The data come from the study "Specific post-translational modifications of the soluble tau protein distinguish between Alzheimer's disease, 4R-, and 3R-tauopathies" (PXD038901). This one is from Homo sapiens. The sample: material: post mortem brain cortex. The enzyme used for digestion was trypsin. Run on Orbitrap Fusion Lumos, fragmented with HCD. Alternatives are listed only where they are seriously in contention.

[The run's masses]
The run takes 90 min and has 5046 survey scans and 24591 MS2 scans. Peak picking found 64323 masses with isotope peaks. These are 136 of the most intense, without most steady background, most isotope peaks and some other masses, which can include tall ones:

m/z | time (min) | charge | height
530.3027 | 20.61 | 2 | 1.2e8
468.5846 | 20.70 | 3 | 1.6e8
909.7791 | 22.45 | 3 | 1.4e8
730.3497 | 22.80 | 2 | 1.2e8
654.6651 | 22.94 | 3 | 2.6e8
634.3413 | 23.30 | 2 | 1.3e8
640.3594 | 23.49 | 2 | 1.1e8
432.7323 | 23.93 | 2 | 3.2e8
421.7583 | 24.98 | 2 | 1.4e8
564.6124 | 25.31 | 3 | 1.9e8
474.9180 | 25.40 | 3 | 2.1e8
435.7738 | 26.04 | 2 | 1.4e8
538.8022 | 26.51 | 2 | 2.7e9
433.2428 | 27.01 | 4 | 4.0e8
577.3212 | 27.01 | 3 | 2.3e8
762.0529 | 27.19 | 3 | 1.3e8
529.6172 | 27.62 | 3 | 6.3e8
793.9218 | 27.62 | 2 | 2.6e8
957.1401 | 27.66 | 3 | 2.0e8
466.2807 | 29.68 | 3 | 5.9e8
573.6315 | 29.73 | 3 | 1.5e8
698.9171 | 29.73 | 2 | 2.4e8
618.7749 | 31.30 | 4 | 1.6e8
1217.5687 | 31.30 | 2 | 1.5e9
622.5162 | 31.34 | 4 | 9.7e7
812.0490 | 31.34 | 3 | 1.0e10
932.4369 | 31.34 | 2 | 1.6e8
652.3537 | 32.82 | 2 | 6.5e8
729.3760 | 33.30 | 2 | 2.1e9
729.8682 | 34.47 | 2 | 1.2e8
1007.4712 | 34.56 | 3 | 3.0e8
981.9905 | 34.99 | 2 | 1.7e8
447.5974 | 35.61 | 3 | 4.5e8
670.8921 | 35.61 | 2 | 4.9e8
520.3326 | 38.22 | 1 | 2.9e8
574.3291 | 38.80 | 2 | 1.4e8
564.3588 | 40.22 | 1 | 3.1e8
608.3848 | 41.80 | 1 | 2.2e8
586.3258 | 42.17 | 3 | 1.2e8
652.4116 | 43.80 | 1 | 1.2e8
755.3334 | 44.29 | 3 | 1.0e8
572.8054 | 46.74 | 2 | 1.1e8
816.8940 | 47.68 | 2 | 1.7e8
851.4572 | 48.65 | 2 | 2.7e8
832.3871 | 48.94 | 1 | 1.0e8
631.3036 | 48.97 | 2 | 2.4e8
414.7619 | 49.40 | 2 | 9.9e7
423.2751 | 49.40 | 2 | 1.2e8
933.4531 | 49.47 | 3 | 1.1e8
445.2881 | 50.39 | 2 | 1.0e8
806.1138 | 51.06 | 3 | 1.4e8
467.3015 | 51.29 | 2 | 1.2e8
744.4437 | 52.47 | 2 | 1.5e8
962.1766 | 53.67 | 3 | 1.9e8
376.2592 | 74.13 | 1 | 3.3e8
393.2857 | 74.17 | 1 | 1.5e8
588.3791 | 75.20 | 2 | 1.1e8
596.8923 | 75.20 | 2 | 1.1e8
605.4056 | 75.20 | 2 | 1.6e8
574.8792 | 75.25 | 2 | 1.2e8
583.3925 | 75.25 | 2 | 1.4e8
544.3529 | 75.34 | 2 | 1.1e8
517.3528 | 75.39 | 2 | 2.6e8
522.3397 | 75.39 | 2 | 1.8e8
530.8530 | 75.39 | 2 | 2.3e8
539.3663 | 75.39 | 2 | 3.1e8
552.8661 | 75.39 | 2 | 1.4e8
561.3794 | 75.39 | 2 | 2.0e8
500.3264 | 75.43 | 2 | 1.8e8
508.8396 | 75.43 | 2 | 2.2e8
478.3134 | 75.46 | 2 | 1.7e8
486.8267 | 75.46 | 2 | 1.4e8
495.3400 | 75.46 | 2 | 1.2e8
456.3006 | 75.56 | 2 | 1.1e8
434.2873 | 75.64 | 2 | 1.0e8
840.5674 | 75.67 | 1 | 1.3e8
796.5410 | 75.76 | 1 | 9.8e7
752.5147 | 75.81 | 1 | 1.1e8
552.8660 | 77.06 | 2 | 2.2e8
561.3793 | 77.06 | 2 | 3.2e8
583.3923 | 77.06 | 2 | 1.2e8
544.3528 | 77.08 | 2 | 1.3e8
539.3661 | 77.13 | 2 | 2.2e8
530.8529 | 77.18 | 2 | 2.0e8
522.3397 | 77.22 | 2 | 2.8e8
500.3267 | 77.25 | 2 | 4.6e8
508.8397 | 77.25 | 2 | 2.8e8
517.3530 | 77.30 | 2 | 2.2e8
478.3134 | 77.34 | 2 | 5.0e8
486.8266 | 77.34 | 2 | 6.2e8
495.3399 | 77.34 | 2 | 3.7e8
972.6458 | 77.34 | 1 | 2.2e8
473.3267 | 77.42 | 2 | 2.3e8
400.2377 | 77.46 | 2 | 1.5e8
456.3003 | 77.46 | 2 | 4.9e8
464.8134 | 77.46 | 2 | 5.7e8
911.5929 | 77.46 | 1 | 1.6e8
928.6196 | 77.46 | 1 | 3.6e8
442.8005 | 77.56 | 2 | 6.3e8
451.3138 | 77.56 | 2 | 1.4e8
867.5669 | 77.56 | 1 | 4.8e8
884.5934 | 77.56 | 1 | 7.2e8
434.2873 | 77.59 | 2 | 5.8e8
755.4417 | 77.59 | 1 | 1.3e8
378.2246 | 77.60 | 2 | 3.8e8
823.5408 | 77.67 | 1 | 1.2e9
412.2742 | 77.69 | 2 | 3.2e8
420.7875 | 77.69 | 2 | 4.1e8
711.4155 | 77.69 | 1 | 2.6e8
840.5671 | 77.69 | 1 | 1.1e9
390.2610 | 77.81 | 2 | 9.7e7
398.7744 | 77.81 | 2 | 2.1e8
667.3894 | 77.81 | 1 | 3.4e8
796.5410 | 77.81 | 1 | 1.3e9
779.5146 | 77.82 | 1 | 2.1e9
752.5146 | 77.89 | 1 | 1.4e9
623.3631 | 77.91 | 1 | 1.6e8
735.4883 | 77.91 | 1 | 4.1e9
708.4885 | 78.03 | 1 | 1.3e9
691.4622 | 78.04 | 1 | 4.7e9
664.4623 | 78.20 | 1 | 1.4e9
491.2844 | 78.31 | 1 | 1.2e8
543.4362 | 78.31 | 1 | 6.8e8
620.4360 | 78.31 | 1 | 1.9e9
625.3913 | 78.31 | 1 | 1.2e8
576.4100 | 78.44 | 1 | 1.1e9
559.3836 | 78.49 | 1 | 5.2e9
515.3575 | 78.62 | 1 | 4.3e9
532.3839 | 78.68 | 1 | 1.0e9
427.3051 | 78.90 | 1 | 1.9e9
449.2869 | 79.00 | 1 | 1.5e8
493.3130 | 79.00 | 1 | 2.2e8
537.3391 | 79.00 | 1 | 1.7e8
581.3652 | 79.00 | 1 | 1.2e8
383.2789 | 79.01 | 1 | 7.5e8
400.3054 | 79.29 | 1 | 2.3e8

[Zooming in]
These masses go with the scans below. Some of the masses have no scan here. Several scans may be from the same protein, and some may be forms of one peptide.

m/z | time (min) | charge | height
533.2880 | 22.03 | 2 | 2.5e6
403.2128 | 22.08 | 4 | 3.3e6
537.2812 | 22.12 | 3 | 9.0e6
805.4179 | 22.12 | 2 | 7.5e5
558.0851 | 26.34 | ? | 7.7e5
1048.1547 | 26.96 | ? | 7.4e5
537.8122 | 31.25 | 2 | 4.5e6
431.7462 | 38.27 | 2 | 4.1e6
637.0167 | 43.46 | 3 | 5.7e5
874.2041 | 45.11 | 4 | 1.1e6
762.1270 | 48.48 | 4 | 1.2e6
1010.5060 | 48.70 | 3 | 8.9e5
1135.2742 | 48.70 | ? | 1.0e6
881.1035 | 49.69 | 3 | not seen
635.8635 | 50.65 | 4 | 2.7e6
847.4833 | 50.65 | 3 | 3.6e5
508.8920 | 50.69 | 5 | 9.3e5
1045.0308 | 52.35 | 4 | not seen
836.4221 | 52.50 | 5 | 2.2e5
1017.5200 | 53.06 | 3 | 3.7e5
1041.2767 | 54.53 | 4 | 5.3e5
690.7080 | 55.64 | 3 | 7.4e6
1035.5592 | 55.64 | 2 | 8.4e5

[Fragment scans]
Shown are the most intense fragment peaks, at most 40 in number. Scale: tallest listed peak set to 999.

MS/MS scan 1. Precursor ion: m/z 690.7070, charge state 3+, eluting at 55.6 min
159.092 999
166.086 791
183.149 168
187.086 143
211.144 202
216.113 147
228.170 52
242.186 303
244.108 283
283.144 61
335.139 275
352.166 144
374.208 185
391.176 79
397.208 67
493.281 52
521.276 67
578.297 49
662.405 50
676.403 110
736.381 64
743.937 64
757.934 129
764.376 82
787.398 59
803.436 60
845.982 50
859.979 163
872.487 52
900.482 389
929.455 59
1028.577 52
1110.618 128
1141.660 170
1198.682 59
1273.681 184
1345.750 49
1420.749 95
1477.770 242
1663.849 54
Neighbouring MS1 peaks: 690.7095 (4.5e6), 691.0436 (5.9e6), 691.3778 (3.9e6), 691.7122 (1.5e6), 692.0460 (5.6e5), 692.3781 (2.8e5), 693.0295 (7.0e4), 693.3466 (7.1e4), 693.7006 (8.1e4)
Peaks accounted for:
159.092,immonium W
166.086,y1
183.149,internal LP-CO
211.144,internal LP
216.113,internal GW-CO
242.186,b2
244.108,internal GW
352.166,y2
374.208,internal PLY
391.176,y3-H2O
397.208,internal PGLE
521.276,internal PLYF
578.297,internal PLYFG
676.403,b12²⁺
757.934,b13²⁺
764.376,internal PLYFGW
859.979,b15²⁺
929.455,y7
1028.577,b9
1141.660,b10
Possible sequences:
#1 LKPGLEKDFLPLYFGWF (fairly confident)
Protein: 2',3'-cyclic-nucleotide 3'-phosphodiesterase (CNP, P09543)

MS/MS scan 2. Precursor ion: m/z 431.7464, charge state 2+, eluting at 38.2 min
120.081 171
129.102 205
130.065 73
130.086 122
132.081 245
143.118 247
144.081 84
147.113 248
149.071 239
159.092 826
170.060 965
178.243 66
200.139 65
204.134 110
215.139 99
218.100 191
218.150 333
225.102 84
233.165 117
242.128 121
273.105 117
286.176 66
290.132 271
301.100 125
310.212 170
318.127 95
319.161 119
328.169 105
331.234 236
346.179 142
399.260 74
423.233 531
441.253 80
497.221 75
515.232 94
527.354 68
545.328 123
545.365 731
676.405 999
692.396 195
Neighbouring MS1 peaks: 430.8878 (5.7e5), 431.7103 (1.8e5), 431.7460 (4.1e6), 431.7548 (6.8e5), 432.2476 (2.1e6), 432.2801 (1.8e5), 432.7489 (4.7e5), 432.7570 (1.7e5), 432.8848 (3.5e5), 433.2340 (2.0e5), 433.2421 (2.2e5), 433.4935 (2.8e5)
Peaks accounted for:
129.102,y1-H2O
130.086,y1-NH3
147.113,y1
159.092,immonium W
200.139,y2-H2O
215.139,internal LT
218.150,y2
286.176,internal TLA
290.132,a2
318.127,b2
328.169,internal MLT-H2O
331.234,y3
346.179,internal MLT
399.260,internal LTLA
423.233,parent-NH3²⁺
527.354,y5-H2O
545.365,y5
676.405,y6
Possible sequences:
#1 WMLTLAK (confident)
Protein: 2',3'-cyclic-nucleotide 3'-phosphodiesterase (CNP, P09543)

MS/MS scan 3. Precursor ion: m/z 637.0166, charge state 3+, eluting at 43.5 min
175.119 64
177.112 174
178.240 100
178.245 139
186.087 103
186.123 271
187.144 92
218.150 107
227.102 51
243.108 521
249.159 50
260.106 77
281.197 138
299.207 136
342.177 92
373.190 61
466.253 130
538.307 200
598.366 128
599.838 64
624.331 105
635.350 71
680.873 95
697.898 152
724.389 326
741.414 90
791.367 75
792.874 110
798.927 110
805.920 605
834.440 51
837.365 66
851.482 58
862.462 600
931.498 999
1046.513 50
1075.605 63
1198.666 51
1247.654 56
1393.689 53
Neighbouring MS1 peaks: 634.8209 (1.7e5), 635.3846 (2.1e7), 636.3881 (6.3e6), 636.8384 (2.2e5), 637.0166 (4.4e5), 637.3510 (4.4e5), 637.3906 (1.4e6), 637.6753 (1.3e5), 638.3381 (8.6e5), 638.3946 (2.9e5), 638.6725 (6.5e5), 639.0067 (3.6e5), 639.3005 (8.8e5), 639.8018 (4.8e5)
Peaks accounted for:
186.123,b2
218.150,y2
281.197,b3-H2O
299.207,b3
538.307,y9²⁺
624.331,y11²⁺
680.873,y12²⁺
724.389,y13²⁺
805.920,y14²⁺
834.440,b8
862.462,y15²⁺
1075.605,y9
1247.654,y11
Possible sequences:
#1 GKLYSLGN[+0.9840]GRWMLTLAK (fairly confident)
Protein: 2',3'-cyclic-nucleotide 3'-phosphodiesterase (CNP, P09543)

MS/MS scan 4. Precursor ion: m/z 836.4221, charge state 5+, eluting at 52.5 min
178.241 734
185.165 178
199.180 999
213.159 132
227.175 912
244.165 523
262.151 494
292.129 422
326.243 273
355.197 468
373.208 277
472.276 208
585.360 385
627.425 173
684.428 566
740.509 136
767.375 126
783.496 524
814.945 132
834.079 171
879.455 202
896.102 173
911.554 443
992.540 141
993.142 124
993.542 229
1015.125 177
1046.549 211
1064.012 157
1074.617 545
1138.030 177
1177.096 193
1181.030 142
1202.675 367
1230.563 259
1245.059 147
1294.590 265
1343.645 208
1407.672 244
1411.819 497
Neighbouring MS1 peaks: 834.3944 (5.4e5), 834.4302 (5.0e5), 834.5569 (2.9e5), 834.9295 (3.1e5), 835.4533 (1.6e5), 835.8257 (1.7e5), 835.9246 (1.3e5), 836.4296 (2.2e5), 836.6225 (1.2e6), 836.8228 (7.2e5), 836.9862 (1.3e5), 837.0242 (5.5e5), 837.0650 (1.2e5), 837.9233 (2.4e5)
Peaks accounted for:
185.165,internal LV-CO
199.180,a2
213.159,internal LV
227.175,b2
244.165,y2
292.129,internal QY
326.243,b3
355.197,y3-H2O
373.208,y3
472.276,y4
585.360,y5
684.428,y6
783.496,y7
911.554,y8
1074.617,y9
1202.675,y10
Possible sequences:
#1 ILVLDDTN[+0.9840]HERERLEQLFEM[+15.9949]ADQYQYQVVLVEPK (doubtful)
#2 ILVLDDTNHERERLEQLFEM[+15.9949]ADQYQYQVVLVEPK isolated at M+1 (doubtful)
#3 ILVLDDTNHERERLEQ[+0.9840]LFEM[+15.9949]ADQYQYQVVLVEPK (doubtful)
#4 ILVLDDTNHER[+0.9840]ERLEQLFEM[+15.9949]ADQYQYQVVLVEPK (doubtful)
Protein: 2',3'-cyclic-nucleotide 3'-phosphodiesterase (CNP, P09543), if the peptide is right

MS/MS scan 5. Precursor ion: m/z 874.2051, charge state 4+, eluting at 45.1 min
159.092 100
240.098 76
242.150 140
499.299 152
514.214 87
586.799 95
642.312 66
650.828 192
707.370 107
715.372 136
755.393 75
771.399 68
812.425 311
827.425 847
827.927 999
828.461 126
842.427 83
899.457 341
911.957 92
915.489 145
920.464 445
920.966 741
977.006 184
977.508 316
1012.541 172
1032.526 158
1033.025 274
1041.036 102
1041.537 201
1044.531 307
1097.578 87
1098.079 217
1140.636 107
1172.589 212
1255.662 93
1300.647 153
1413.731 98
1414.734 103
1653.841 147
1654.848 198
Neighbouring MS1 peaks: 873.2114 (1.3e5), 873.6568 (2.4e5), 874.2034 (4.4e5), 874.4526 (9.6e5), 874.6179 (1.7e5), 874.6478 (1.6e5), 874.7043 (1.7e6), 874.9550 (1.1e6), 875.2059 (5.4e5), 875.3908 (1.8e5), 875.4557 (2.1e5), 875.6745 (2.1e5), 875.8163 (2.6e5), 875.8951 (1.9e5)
Peaks accounted for:
159.092,immonium W
242.150,internal QL
499.299,y4
514.214,internal PSDVD
586.799,b11²⁺
642.312,b12-NH3²⁺
650.828,b12²⁺
707.370,b13²⁺
715.372,b7
771.399,b14²⁺
812.425,y7
827.425,y15²⁺
827.927,y15²⁺+i
828.461,b8
899.457,y8
911.957,y16-NH3²⁺
915.489,b9
920.464,y16²⁺
920.966,y16²⁺+i
977.006,y17²⁺
977.508,y17²⁺+i
1012.541,y9
1032.526,y18-NH3²⁺
1033.025,y18-NH3²⁺+i
1041.036,y18²⁺
1041.537,y18²⁺+i
1044.531,b10
1097.578,y19²⁺
1098.079,y19²⁺+i
1140.636,y10
1172.589,b11
1255.662,y11
1300.647,b12
1413.731,b13
1414.734,b13+i
1653.841,y15
1654.848,y15+i
Possible sequences:
#1 TTGARVELSEQQLQLWPSDVDKLSPTDNLPR (confident)
Protein: 2',3'-cyclic-nucleotide 3'-phosphodiesterase (CNP, P09543)

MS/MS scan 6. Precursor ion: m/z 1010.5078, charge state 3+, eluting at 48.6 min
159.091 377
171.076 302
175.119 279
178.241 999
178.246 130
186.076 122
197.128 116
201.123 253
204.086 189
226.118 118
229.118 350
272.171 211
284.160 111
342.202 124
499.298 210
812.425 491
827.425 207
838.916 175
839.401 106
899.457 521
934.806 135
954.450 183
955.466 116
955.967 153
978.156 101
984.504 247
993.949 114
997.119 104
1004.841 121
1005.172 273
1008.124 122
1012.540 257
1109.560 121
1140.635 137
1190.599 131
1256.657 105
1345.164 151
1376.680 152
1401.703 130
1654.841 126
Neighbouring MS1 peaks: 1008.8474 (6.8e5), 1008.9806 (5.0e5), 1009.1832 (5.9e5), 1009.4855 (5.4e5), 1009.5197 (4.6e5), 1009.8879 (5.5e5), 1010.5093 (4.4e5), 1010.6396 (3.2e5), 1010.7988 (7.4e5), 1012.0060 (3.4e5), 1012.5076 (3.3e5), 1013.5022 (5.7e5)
Peaks accounted for: none
Possible sequences: none found

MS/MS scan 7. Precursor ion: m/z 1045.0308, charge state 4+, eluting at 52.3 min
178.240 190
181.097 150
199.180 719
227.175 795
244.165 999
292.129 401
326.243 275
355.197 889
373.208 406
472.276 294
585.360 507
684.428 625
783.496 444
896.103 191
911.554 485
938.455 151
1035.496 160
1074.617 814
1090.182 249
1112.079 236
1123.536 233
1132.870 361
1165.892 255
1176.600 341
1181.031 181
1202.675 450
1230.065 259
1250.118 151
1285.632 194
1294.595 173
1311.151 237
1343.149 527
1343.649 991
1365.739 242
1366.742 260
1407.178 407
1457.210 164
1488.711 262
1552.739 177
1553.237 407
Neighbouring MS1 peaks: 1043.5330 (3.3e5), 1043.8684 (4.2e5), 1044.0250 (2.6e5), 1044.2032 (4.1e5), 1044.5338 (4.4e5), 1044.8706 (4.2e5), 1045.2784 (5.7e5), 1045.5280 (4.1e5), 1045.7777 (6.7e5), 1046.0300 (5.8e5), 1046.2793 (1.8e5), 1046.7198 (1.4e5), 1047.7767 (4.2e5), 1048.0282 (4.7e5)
Peaks accounted for:
199.180,a2
227.175,b2
244.165,y2
292.129,internal QY
326.243,b3
355.197,y3-H2O
373.208,y3
472.276,y4
585.360,y5
684.428,y6
783.496,y7
911.554,y8
1074.617,y9
1202.675,y10
1365.739,y11
1366.742,y11+i
Possible sequences:
#1 ILVLDDTNHERERLEQLFEM[+15.9949]ADQYQYQVVLVEPK (fairly confident)
Protein: 2',3'-cyclic-nucleotide 3'-phosphodiesterase (CNP, P09543)

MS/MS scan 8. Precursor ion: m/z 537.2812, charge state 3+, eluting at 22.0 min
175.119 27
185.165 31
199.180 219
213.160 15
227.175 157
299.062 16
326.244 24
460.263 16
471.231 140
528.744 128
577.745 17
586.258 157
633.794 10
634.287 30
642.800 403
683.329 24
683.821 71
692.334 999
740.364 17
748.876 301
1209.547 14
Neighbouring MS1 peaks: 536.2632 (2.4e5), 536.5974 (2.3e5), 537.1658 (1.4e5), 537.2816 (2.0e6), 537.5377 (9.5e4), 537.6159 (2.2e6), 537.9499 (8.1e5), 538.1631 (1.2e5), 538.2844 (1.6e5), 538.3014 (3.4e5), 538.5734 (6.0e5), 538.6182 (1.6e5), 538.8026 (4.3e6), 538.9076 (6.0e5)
Peaks accounted for:
175.119,y1
185.165,internal LV-CO
199.180,a2
213.160,internal LV
227.175,b2
326.244,b3
460.263,y3
471.231,y7²⁺
528.744,y8²⁺
577.745,y9-NH3²⁺
586.258,y9²⁺
633.794,y10-H2O²⁺
634.287,y10-NH3²⁺
642.800,y10²⁺
683.329,y11-H2O²⁺
683.821,y11-NH3²⁺
692.334,y11²⁺
740.364,y12-NH3²⁺
748.876,y12²⁺
Possible sequences:
#1 ILVLDDTNHERER (confident)
Protein: 2',3'-cyclic-nucleotide 3'-phosphodiesterase (CNP, P09543)

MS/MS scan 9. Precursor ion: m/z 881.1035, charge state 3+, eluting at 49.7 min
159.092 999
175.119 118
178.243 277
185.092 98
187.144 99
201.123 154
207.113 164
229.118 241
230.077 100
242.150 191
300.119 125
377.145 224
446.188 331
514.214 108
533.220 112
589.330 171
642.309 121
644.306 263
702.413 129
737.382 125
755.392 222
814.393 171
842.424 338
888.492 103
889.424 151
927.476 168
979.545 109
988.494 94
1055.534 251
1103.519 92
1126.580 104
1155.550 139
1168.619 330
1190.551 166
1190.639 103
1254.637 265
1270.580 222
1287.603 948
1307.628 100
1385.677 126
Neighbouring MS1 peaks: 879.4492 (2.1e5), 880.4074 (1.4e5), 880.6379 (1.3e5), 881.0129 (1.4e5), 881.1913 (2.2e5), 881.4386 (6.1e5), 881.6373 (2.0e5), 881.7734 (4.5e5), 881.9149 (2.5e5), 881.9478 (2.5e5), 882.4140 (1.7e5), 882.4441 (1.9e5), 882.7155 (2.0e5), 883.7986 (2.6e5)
Peaks accounted for:
159.092,immonium W
185.092,internal PS
201.123,a2
229.118,b2
230.077,y2-H2O
242.150,internal QL
300.119,internal PSD
446.188,y4
514.214,internal PSDVD
533.220,y5
642.309,internal PSDVDK
644.306,y12²⁺
814.393,b7
889.424,y8
927.476,b8
988.494,y9
1055.534,b9
1103.519,y10
1168.619,b10
1190.551,y11
1270.580,y12-NH3
1287.603,y12
Possible sequences:
#1 VELSEQQLQLWPSDVDKLSPTDN (confident)
Protein: 2',3'-cyclic-nucleotide 3'-phosphodiesterase (CNP, P09543)

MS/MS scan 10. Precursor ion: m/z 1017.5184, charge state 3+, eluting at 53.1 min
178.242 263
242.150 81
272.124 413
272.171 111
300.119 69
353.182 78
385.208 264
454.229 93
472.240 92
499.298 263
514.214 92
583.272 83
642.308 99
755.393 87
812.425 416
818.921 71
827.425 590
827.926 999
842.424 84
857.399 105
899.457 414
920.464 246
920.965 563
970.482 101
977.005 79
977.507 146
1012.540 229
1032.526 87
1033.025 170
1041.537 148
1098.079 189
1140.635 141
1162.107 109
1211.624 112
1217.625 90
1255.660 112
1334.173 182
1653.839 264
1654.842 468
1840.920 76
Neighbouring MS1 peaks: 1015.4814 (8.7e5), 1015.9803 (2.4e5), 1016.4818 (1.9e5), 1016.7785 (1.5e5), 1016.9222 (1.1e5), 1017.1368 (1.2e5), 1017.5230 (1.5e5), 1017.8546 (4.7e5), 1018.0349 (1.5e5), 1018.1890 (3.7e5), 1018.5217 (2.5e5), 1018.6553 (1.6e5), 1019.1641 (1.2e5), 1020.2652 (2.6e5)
Relative to scan 5, this peptide measures about 443.26 Da lighter. The peaks in common include that scan's y8, y9, y10, y11, y15, y15²⁺, y16²⁺ and y17²⁺. Shifted by that mass: that scan's b8 to 385.208 (b3 here), b9 to 472.240 (b4 here), b12 to 857.399 (b7 here), b13 to 970.482 (b8 here).
Peaks accounted for:
242.150,internal QL
272.124,b2
272.171,y2
300.119,internal PSD
385.208,b3
454.229,b4-H2O
472.240,b4
499.298,y4
514.214,internal PSDVD
583.272,b5-H2O
642.308,internal PSDVDK
812.425,y7
827.425,y15²⁺
827.926,y15²⁺+i
857.399,b7
899.457,y8
920.464,y16²⁺
970.482,b8
977.005,y17²⁺
977.507,y17²⁺+i
1012.540,y9
1032.526,y18-NH3²⁺
1033.025,y18-NH3²⁺+i
1140.635,y10
1211.624,b10
1255.660,y11
1653.839,y15
1654.842,y15+i
Possible sequences:
#1 [+43.0058]-VELSEQQLQLWPSDVDKLSPTDNLPR (fairly confident)
Protein: 2',3'-cyclic-nucleotide 3'-phosphodiesterase (CNP, P09543)

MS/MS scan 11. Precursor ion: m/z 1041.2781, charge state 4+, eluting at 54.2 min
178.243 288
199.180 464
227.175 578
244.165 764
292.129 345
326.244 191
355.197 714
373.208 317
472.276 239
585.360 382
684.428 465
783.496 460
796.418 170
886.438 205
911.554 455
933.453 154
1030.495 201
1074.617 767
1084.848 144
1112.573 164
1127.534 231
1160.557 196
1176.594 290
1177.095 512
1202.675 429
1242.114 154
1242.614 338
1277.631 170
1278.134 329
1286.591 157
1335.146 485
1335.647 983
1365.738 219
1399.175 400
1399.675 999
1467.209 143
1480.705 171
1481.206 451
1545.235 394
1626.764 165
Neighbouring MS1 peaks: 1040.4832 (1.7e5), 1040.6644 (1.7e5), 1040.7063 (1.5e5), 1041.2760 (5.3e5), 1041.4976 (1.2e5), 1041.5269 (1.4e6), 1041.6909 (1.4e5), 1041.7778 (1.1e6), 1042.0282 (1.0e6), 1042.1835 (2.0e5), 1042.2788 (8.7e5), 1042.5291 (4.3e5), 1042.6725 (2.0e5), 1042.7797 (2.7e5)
Peaks accounted for:
199.180,a2
227.175,b2
244.165,y2
292.129,internal QY
326.244,b3
355.197,y3-H2O
373.208,y3
472.276,y4
585.360,y5
684.428,y6
783.496,y7
911.554,y8
1074.617,y9
1176.594,b19²⁺
1177.095,b19²⁺+i
1202.675,y10
1242.114,b20²⁺
1242.614,b20²⁺+i
1277.631,b21²⁺
1278.134,b21²⁺+i
1335.146,b22²⁺
1335.647,b22²⁺+i
1365.738,y11
1399.175,b23²⁺
1399.675,b23²⁺+i
1480.705,b24²⁺
1481.206,b24²⁺+i
Possible sequences:
#1 ILVLDDTN[+0.9840]HERERLEQLFEMADQYQYQVVLVEPK (doubtful)
#2 ILVLDDTNHER[+0.9840]ERLEQLFEMADQYQYQVVLVEPK (doubtful)
#3 ILVLDDTNHERERLEQ[+0.9840]LFEMADQYQYQVVLVEPK (doubtful)
#4 ILVLDDTNHERER[+0.9840]LEQLFEMADQYQYQVVLVEPK (doubtful)
Protein: 2',3'-cyclic-nucleotide 3'-phosphodiesterase (CNP, P09543)

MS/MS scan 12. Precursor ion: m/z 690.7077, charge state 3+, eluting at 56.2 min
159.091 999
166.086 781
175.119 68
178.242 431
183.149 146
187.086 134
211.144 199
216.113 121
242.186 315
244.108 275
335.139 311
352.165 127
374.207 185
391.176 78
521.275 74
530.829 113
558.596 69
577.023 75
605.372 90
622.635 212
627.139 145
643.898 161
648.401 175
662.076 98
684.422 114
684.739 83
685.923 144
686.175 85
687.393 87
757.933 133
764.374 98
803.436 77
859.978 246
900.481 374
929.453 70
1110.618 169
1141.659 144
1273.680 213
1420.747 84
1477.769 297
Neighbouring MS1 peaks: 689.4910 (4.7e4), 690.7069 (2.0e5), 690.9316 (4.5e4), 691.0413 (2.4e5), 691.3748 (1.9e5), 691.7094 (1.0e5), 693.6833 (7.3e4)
Same precursor as scan 1. The peaks in common include that scan's b2, b10, b13²⁺, b15²⁺, y1, y2 and y7.
Peaks accounted for:
159.091,immonium W
166.086,y1
242.186,b2
352.165,y2
374.207,internal PLY
391.176,y3-H2O
521.275,internal PLYF
757.933,b13²⁺
764.374,internal PLYFGW
859.978,b15²⁺
929.453,y7
1141.659,b10
Possible sequences:
#1 LKPGLEKDFLPLYFGWF (fairly confident)
Protein: 2',3'-cyclic-nucleotide 3'-phosphodiesterase (CNP, P09543)

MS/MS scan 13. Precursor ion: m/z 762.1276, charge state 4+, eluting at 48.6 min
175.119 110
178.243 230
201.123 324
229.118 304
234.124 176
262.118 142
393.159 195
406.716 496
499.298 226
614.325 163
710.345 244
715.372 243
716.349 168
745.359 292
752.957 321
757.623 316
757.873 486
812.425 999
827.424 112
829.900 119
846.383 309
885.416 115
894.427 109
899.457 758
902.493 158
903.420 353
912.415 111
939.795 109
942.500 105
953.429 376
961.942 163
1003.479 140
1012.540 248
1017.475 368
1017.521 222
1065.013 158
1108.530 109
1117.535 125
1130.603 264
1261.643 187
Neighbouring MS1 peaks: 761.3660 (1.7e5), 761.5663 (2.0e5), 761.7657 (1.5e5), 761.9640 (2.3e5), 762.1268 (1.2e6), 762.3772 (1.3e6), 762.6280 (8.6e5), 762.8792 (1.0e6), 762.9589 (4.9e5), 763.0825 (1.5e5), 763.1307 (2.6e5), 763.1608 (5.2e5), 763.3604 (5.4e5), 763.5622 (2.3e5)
Peaks accounted for:
175.119,y1
201.123,a2
229.118,b2
406.716,y7²⁺
499.298,y4
614.325,y5
715.372,y6
757.623,parent-H2O⁴⁺
757.873,parent-NH3⁴⁺
812.425,y7
827.424,y15²⁺
899.457,y8
939.795,y24³⁺
1012.540,y9
1017.475,b17²⁺
1065.013,b18-H2O²⁺
1108.530,b19-H2O²⁺
1117.535,b19²⁺
Possible sequences:
#1 VELSEQQLQLWPSDVDKLSPTDNLPR with a potassium ion in place of a proton (+37.956 Da); the site is not settled (tentative)
Protein: 2',3'-cyclic-nucleotide 3'-phosphodiesterase (CNP, P09543), if the peptide is right

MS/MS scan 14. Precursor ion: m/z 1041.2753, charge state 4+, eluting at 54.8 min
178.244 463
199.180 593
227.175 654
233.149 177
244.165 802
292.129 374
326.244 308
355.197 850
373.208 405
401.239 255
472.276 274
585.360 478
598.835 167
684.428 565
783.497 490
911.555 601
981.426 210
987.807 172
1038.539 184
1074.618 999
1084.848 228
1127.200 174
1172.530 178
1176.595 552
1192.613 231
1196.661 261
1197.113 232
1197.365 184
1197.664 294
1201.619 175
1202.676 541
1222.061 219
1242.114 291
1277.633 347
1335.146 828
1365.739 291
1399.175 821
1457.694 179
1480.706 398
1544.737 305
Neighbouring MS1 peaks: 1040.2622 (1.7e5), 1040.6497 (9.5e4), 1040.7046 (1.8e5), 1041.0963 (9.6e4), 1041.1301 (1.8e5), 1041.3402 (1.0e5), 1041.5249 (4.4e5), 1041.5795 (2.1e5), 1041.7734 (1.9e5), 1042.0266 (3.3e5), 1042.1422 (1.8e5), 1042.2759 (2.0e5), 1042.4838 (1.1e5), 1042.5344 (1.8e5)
Peaks accounted for:
199.180,a2
227.175,b2
244.165,y2
292.129,internal QY
326.244,b3
355.197,y3-H2O
373.208,y3
472.276,y4
585.360,y5
684.428,y6
783.497,y7
911.555,y8
1038.539,b17²⁺
1074.618,y9
1127.200,b27³⁺
1176.595,b19²⁺
1202.676,y10
1242.114,b20²⁺
1277.633,b21²⁺
1335.146,b22²⁺
1365.739,y11
1399.175,b23²⁺
1480.706,b24²⁺
1544.737,b25²⁺
Possible sequences:
#1 ILVLDDTNHER[+0.9840]ERLEQLFEMADQYQYQVVLVEPK (tentative)
#2 ILVLDDTN[+0.9840]HERERLEQLFEMADQYQYQVVLVEPK (doubtful)
#3 ILVLDDTNHERER[+0.9840]LEQLFEMADQYQYQVVLVEPK (doubtful)
#4 ILVLDDTNHERERLEQ[+0.9840]LFEMADQYQYQVVLVEPK (doubtful)
Protein: 2',3'-cyclic-nucleotide 3'-phosphodiesterase (CNP, P09543)

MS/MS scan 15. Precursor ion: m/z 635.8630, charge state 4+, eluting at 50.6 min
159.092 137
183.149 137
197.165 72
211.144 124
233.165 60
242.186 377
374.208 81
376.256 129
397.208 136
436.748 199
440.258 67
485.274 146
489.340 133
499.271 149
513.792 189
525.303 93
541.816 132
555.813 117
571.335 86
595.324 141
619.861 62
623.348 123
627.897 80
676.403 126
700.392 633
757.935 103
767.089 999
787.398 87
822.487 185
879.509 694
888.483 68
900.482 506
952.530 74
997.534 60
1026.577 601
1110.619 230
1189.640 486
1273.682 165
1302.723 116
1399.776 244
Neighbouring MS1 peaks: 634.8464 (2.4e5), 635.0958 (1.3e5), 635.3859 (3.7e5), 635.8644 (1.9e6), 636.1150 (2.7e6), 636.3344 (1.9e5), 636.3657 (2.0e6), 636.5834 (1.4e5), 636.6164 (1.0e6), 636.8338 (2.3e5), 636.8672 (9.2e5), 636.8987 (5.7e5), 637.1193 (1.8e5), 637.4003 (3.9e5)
Against scan 12, this peptide measures about 470.32 Da heavier. Recurring here: scan 12's b2 and b13²⁺. Moved by the same mass: scan 12's y2 to 822.487 (y6 here), y7 to 1399.776 (y11 here).
Peaks accounted for:
159.092,immonium W
183.149,internal LP-CO
211.144,internal LP
242.186,b2
374.208,internal PLY
376.256,y3
397.208,internal PGLE
440.258,y7²⁺
489.340,y4
513.792,y8²⁺
525.303,internal PGLEK
571.335,b10²⁺
595.324,y9²⁺
619.861,b11²⁺
676.403,b12²⁺
700.392,y11²⁺
757.935,b13²⁺
767.089,y19³⁺
822.487,y6
879.509,y7
1026.577,y8
1189.640,y9
1302.723,y10
1399.776,y11
Possible sequences:
#1 LKPGLEKDFLPLYFGWFLTKK (fairly confident)
Protein: 2',3'-cyclic-nucleotide 3'-phosphodiesterase (CNP, P09543)

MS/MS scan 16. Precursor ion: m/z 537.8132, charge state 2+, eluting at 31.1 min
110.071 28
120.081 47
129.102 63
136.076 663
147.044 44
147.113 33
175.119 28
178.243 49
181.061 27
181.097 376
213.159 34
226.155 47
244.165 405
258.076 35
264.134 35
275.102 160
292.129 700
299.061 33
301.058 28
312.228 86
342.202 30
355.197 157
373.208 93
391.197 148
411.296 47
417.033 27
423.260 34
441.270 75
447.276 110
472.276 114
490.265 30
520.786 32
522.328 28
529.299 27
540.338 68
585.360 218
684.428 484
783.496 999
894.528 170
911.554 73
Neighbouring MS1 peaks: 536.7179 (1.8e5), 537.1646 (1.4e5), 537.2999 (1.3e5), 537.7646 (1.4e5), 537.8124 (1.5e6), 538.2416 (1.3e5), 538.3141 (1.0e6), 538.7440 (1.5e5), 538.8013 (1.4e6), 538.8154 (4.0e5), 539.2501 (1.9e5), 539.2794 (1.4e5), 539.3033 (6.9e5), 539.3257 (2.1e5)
Relative to scan 7, the neutral mass is about 3102.48 Da lighter. The peaks in common include that scan's y2, y3, y4, y5, y6, y7 and y8.
Peaks accounted for:
129.102,y1-H2O
136.076,immonium Y
147.113,y1
213.159,internal VL
226.155,y2-H2O
244.165,y2
264.134,a2
275.102,b2-NH3
292.129,b2
312.228,internal VVL
342.202,internal LVE
355.197,y3-H2O
373.208,y3
391.197,b3
411.296,internal VVLV
441.270,internal VLVE
447.276,y8-H2O²⁺
472.276,y4
490.265,b4
529.299,parent-NH3²⁺
585.360,y5
684.428,y6
783.496,y7
894.528,y8-NH3
911.554,y8
Possible sequences:
#1 YQVVLVEPK (confident)
Protein: 2',3'-cyclic-nucleotide 3'-phosphodiesterase (CNP, P09543)

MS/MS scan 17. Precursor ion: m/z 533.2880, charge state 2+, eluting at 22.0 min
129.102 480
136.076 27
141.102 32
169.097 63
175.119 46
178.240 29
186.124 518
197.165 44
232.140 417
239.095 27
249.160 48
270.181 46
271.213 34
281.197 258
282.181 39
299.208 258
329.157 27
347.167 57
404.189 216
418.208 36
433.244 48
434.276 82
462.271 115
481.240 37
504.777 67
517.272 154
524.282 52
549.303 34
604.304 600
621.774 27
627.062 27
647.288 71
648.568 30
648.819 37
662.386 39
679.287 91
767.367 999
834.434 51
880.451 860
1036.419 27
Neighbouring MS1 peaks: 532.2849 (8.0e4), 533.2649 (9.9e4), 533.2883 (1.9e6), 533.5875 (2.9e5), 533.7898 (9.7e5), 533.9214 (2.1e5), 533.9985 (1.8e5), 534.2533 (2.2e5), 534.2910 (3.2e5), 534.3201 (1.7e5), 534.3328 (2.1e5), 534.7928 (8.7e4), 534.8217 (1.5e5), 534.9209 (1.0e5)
Compared with scan 3, this peptide measures about 843.47 Da lighter. Recurring here: scan 3's b2, b3 and b8. Moved by the same mass: scan 3's y9 to 232.140 (y2 here), y11 to 404.189 (y4 here).
Peaks accounted for:
136.076,immonium Y
169.097,b2-NH3
175.119,y1
186.124,b2
232.140,y2
271.213,a3
281.197,b3-H2O
282.181,b3-NH3
299.208,b3
329.157,y3-H2O
347.167,y3
404.189,y4
434.276,a4
462.271,b4
504.777,y9²⁺
517.272,y5
524.282,parent-H2O²⁺
549.303,b5
604.304,y6
662.386,b6
767.367,y7
834.434,b8
880.451,y8
Possible sequences:
#1 GKLYSLGN[+0.9840]GR (confident)
Protein: 2',3'-cyclic-nucleotide 3'-phosphodiesterase (CNP, P09543)

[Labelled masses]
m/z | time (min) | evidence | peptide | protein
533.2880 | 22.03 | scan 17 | GKLYSLGN[+0.9840]GR | CNP
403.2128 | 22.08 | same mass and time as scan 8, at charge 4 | ILVLDDTNHERER | CNP
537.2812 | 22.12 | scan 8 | ILVLDDTNHERER | CNP
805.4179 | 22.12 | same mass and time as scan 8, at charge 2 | ILVLDDTNHERER | CNP
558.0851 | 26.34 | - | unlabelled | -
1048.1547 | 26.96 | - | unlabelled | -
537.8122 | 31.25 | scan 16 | YQVVLVEPK | CNP
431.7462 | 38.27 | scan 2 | WMLTLAK | CNP
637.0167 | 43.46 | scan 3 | GKLYSLGN[+0.9840]GRWMLTLAK | CNP
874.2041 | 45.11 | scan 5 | TTGARVELSEQQLQLWPSDVDKLSPTDNLPR | CNP
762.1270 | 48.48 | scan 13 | VELSEQQLQLWPSDVDKLSPTDNLPR plus a potassium ion in place of a proton (+37.956 Da), site not determined (only a guess) | CNP, if the peptide is right
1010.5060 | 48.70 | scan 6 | unlabelled | -
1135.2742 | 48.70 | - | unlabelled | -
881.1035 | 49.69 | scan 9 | VELSEQQLQLWPSDVDKLSPTDN | CNP
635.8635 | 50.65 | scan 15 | LKPGLEKDFLPLYFGWFLTKK | CNP
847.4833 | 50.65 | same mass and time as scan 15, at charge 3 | LKPGLEKDFLPLYFGWFLTKK | CNP
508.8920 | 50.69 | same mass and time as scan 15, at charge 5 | LKPGLEKDFLPLYFGWFLTKK | CNP
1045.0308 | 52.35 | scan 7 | ILVLDDTNHERERLEQLFEM[+15.9949]ADQYQYQVVLVEPK | CNP
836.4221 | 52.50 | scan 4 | ILVLDDTN[+0.9840]HERERLEQLFEM[+15.9949]ADQYQYQVVLVEPK (only a guess) | CNP, if the peptide is right
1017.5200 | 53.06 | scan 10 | [+43.0058]-VELSEQQLQLWPSDVDKLSPTDNLPR | CNP
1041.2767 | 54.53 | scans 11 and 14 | ILVLDDTNHER[+0.9840]ERLEQLFEMADQYQYQVVLVEPK (site uncertain) | CNP
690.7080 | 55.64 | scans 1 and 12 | LKPGLEKDFLPLYFGWF | CNP
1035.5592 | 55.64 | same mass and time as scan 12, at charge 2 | LKPGLEKDFLPLYFGWF | CNP

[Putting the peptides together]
- Scans 1, 2, 3, 5, 7, 8, 9, 10, 11, 12, 14, 15, 16 and 17: 11 peptides of 2',3'-cyclic-nucleotide 3'-phosphodiesterase (CNP, P09543). These scans cover residues 118-151, 177-197, 295-325 and 370-386 of its 421 residues. Scans 4 and 13 may belong here too.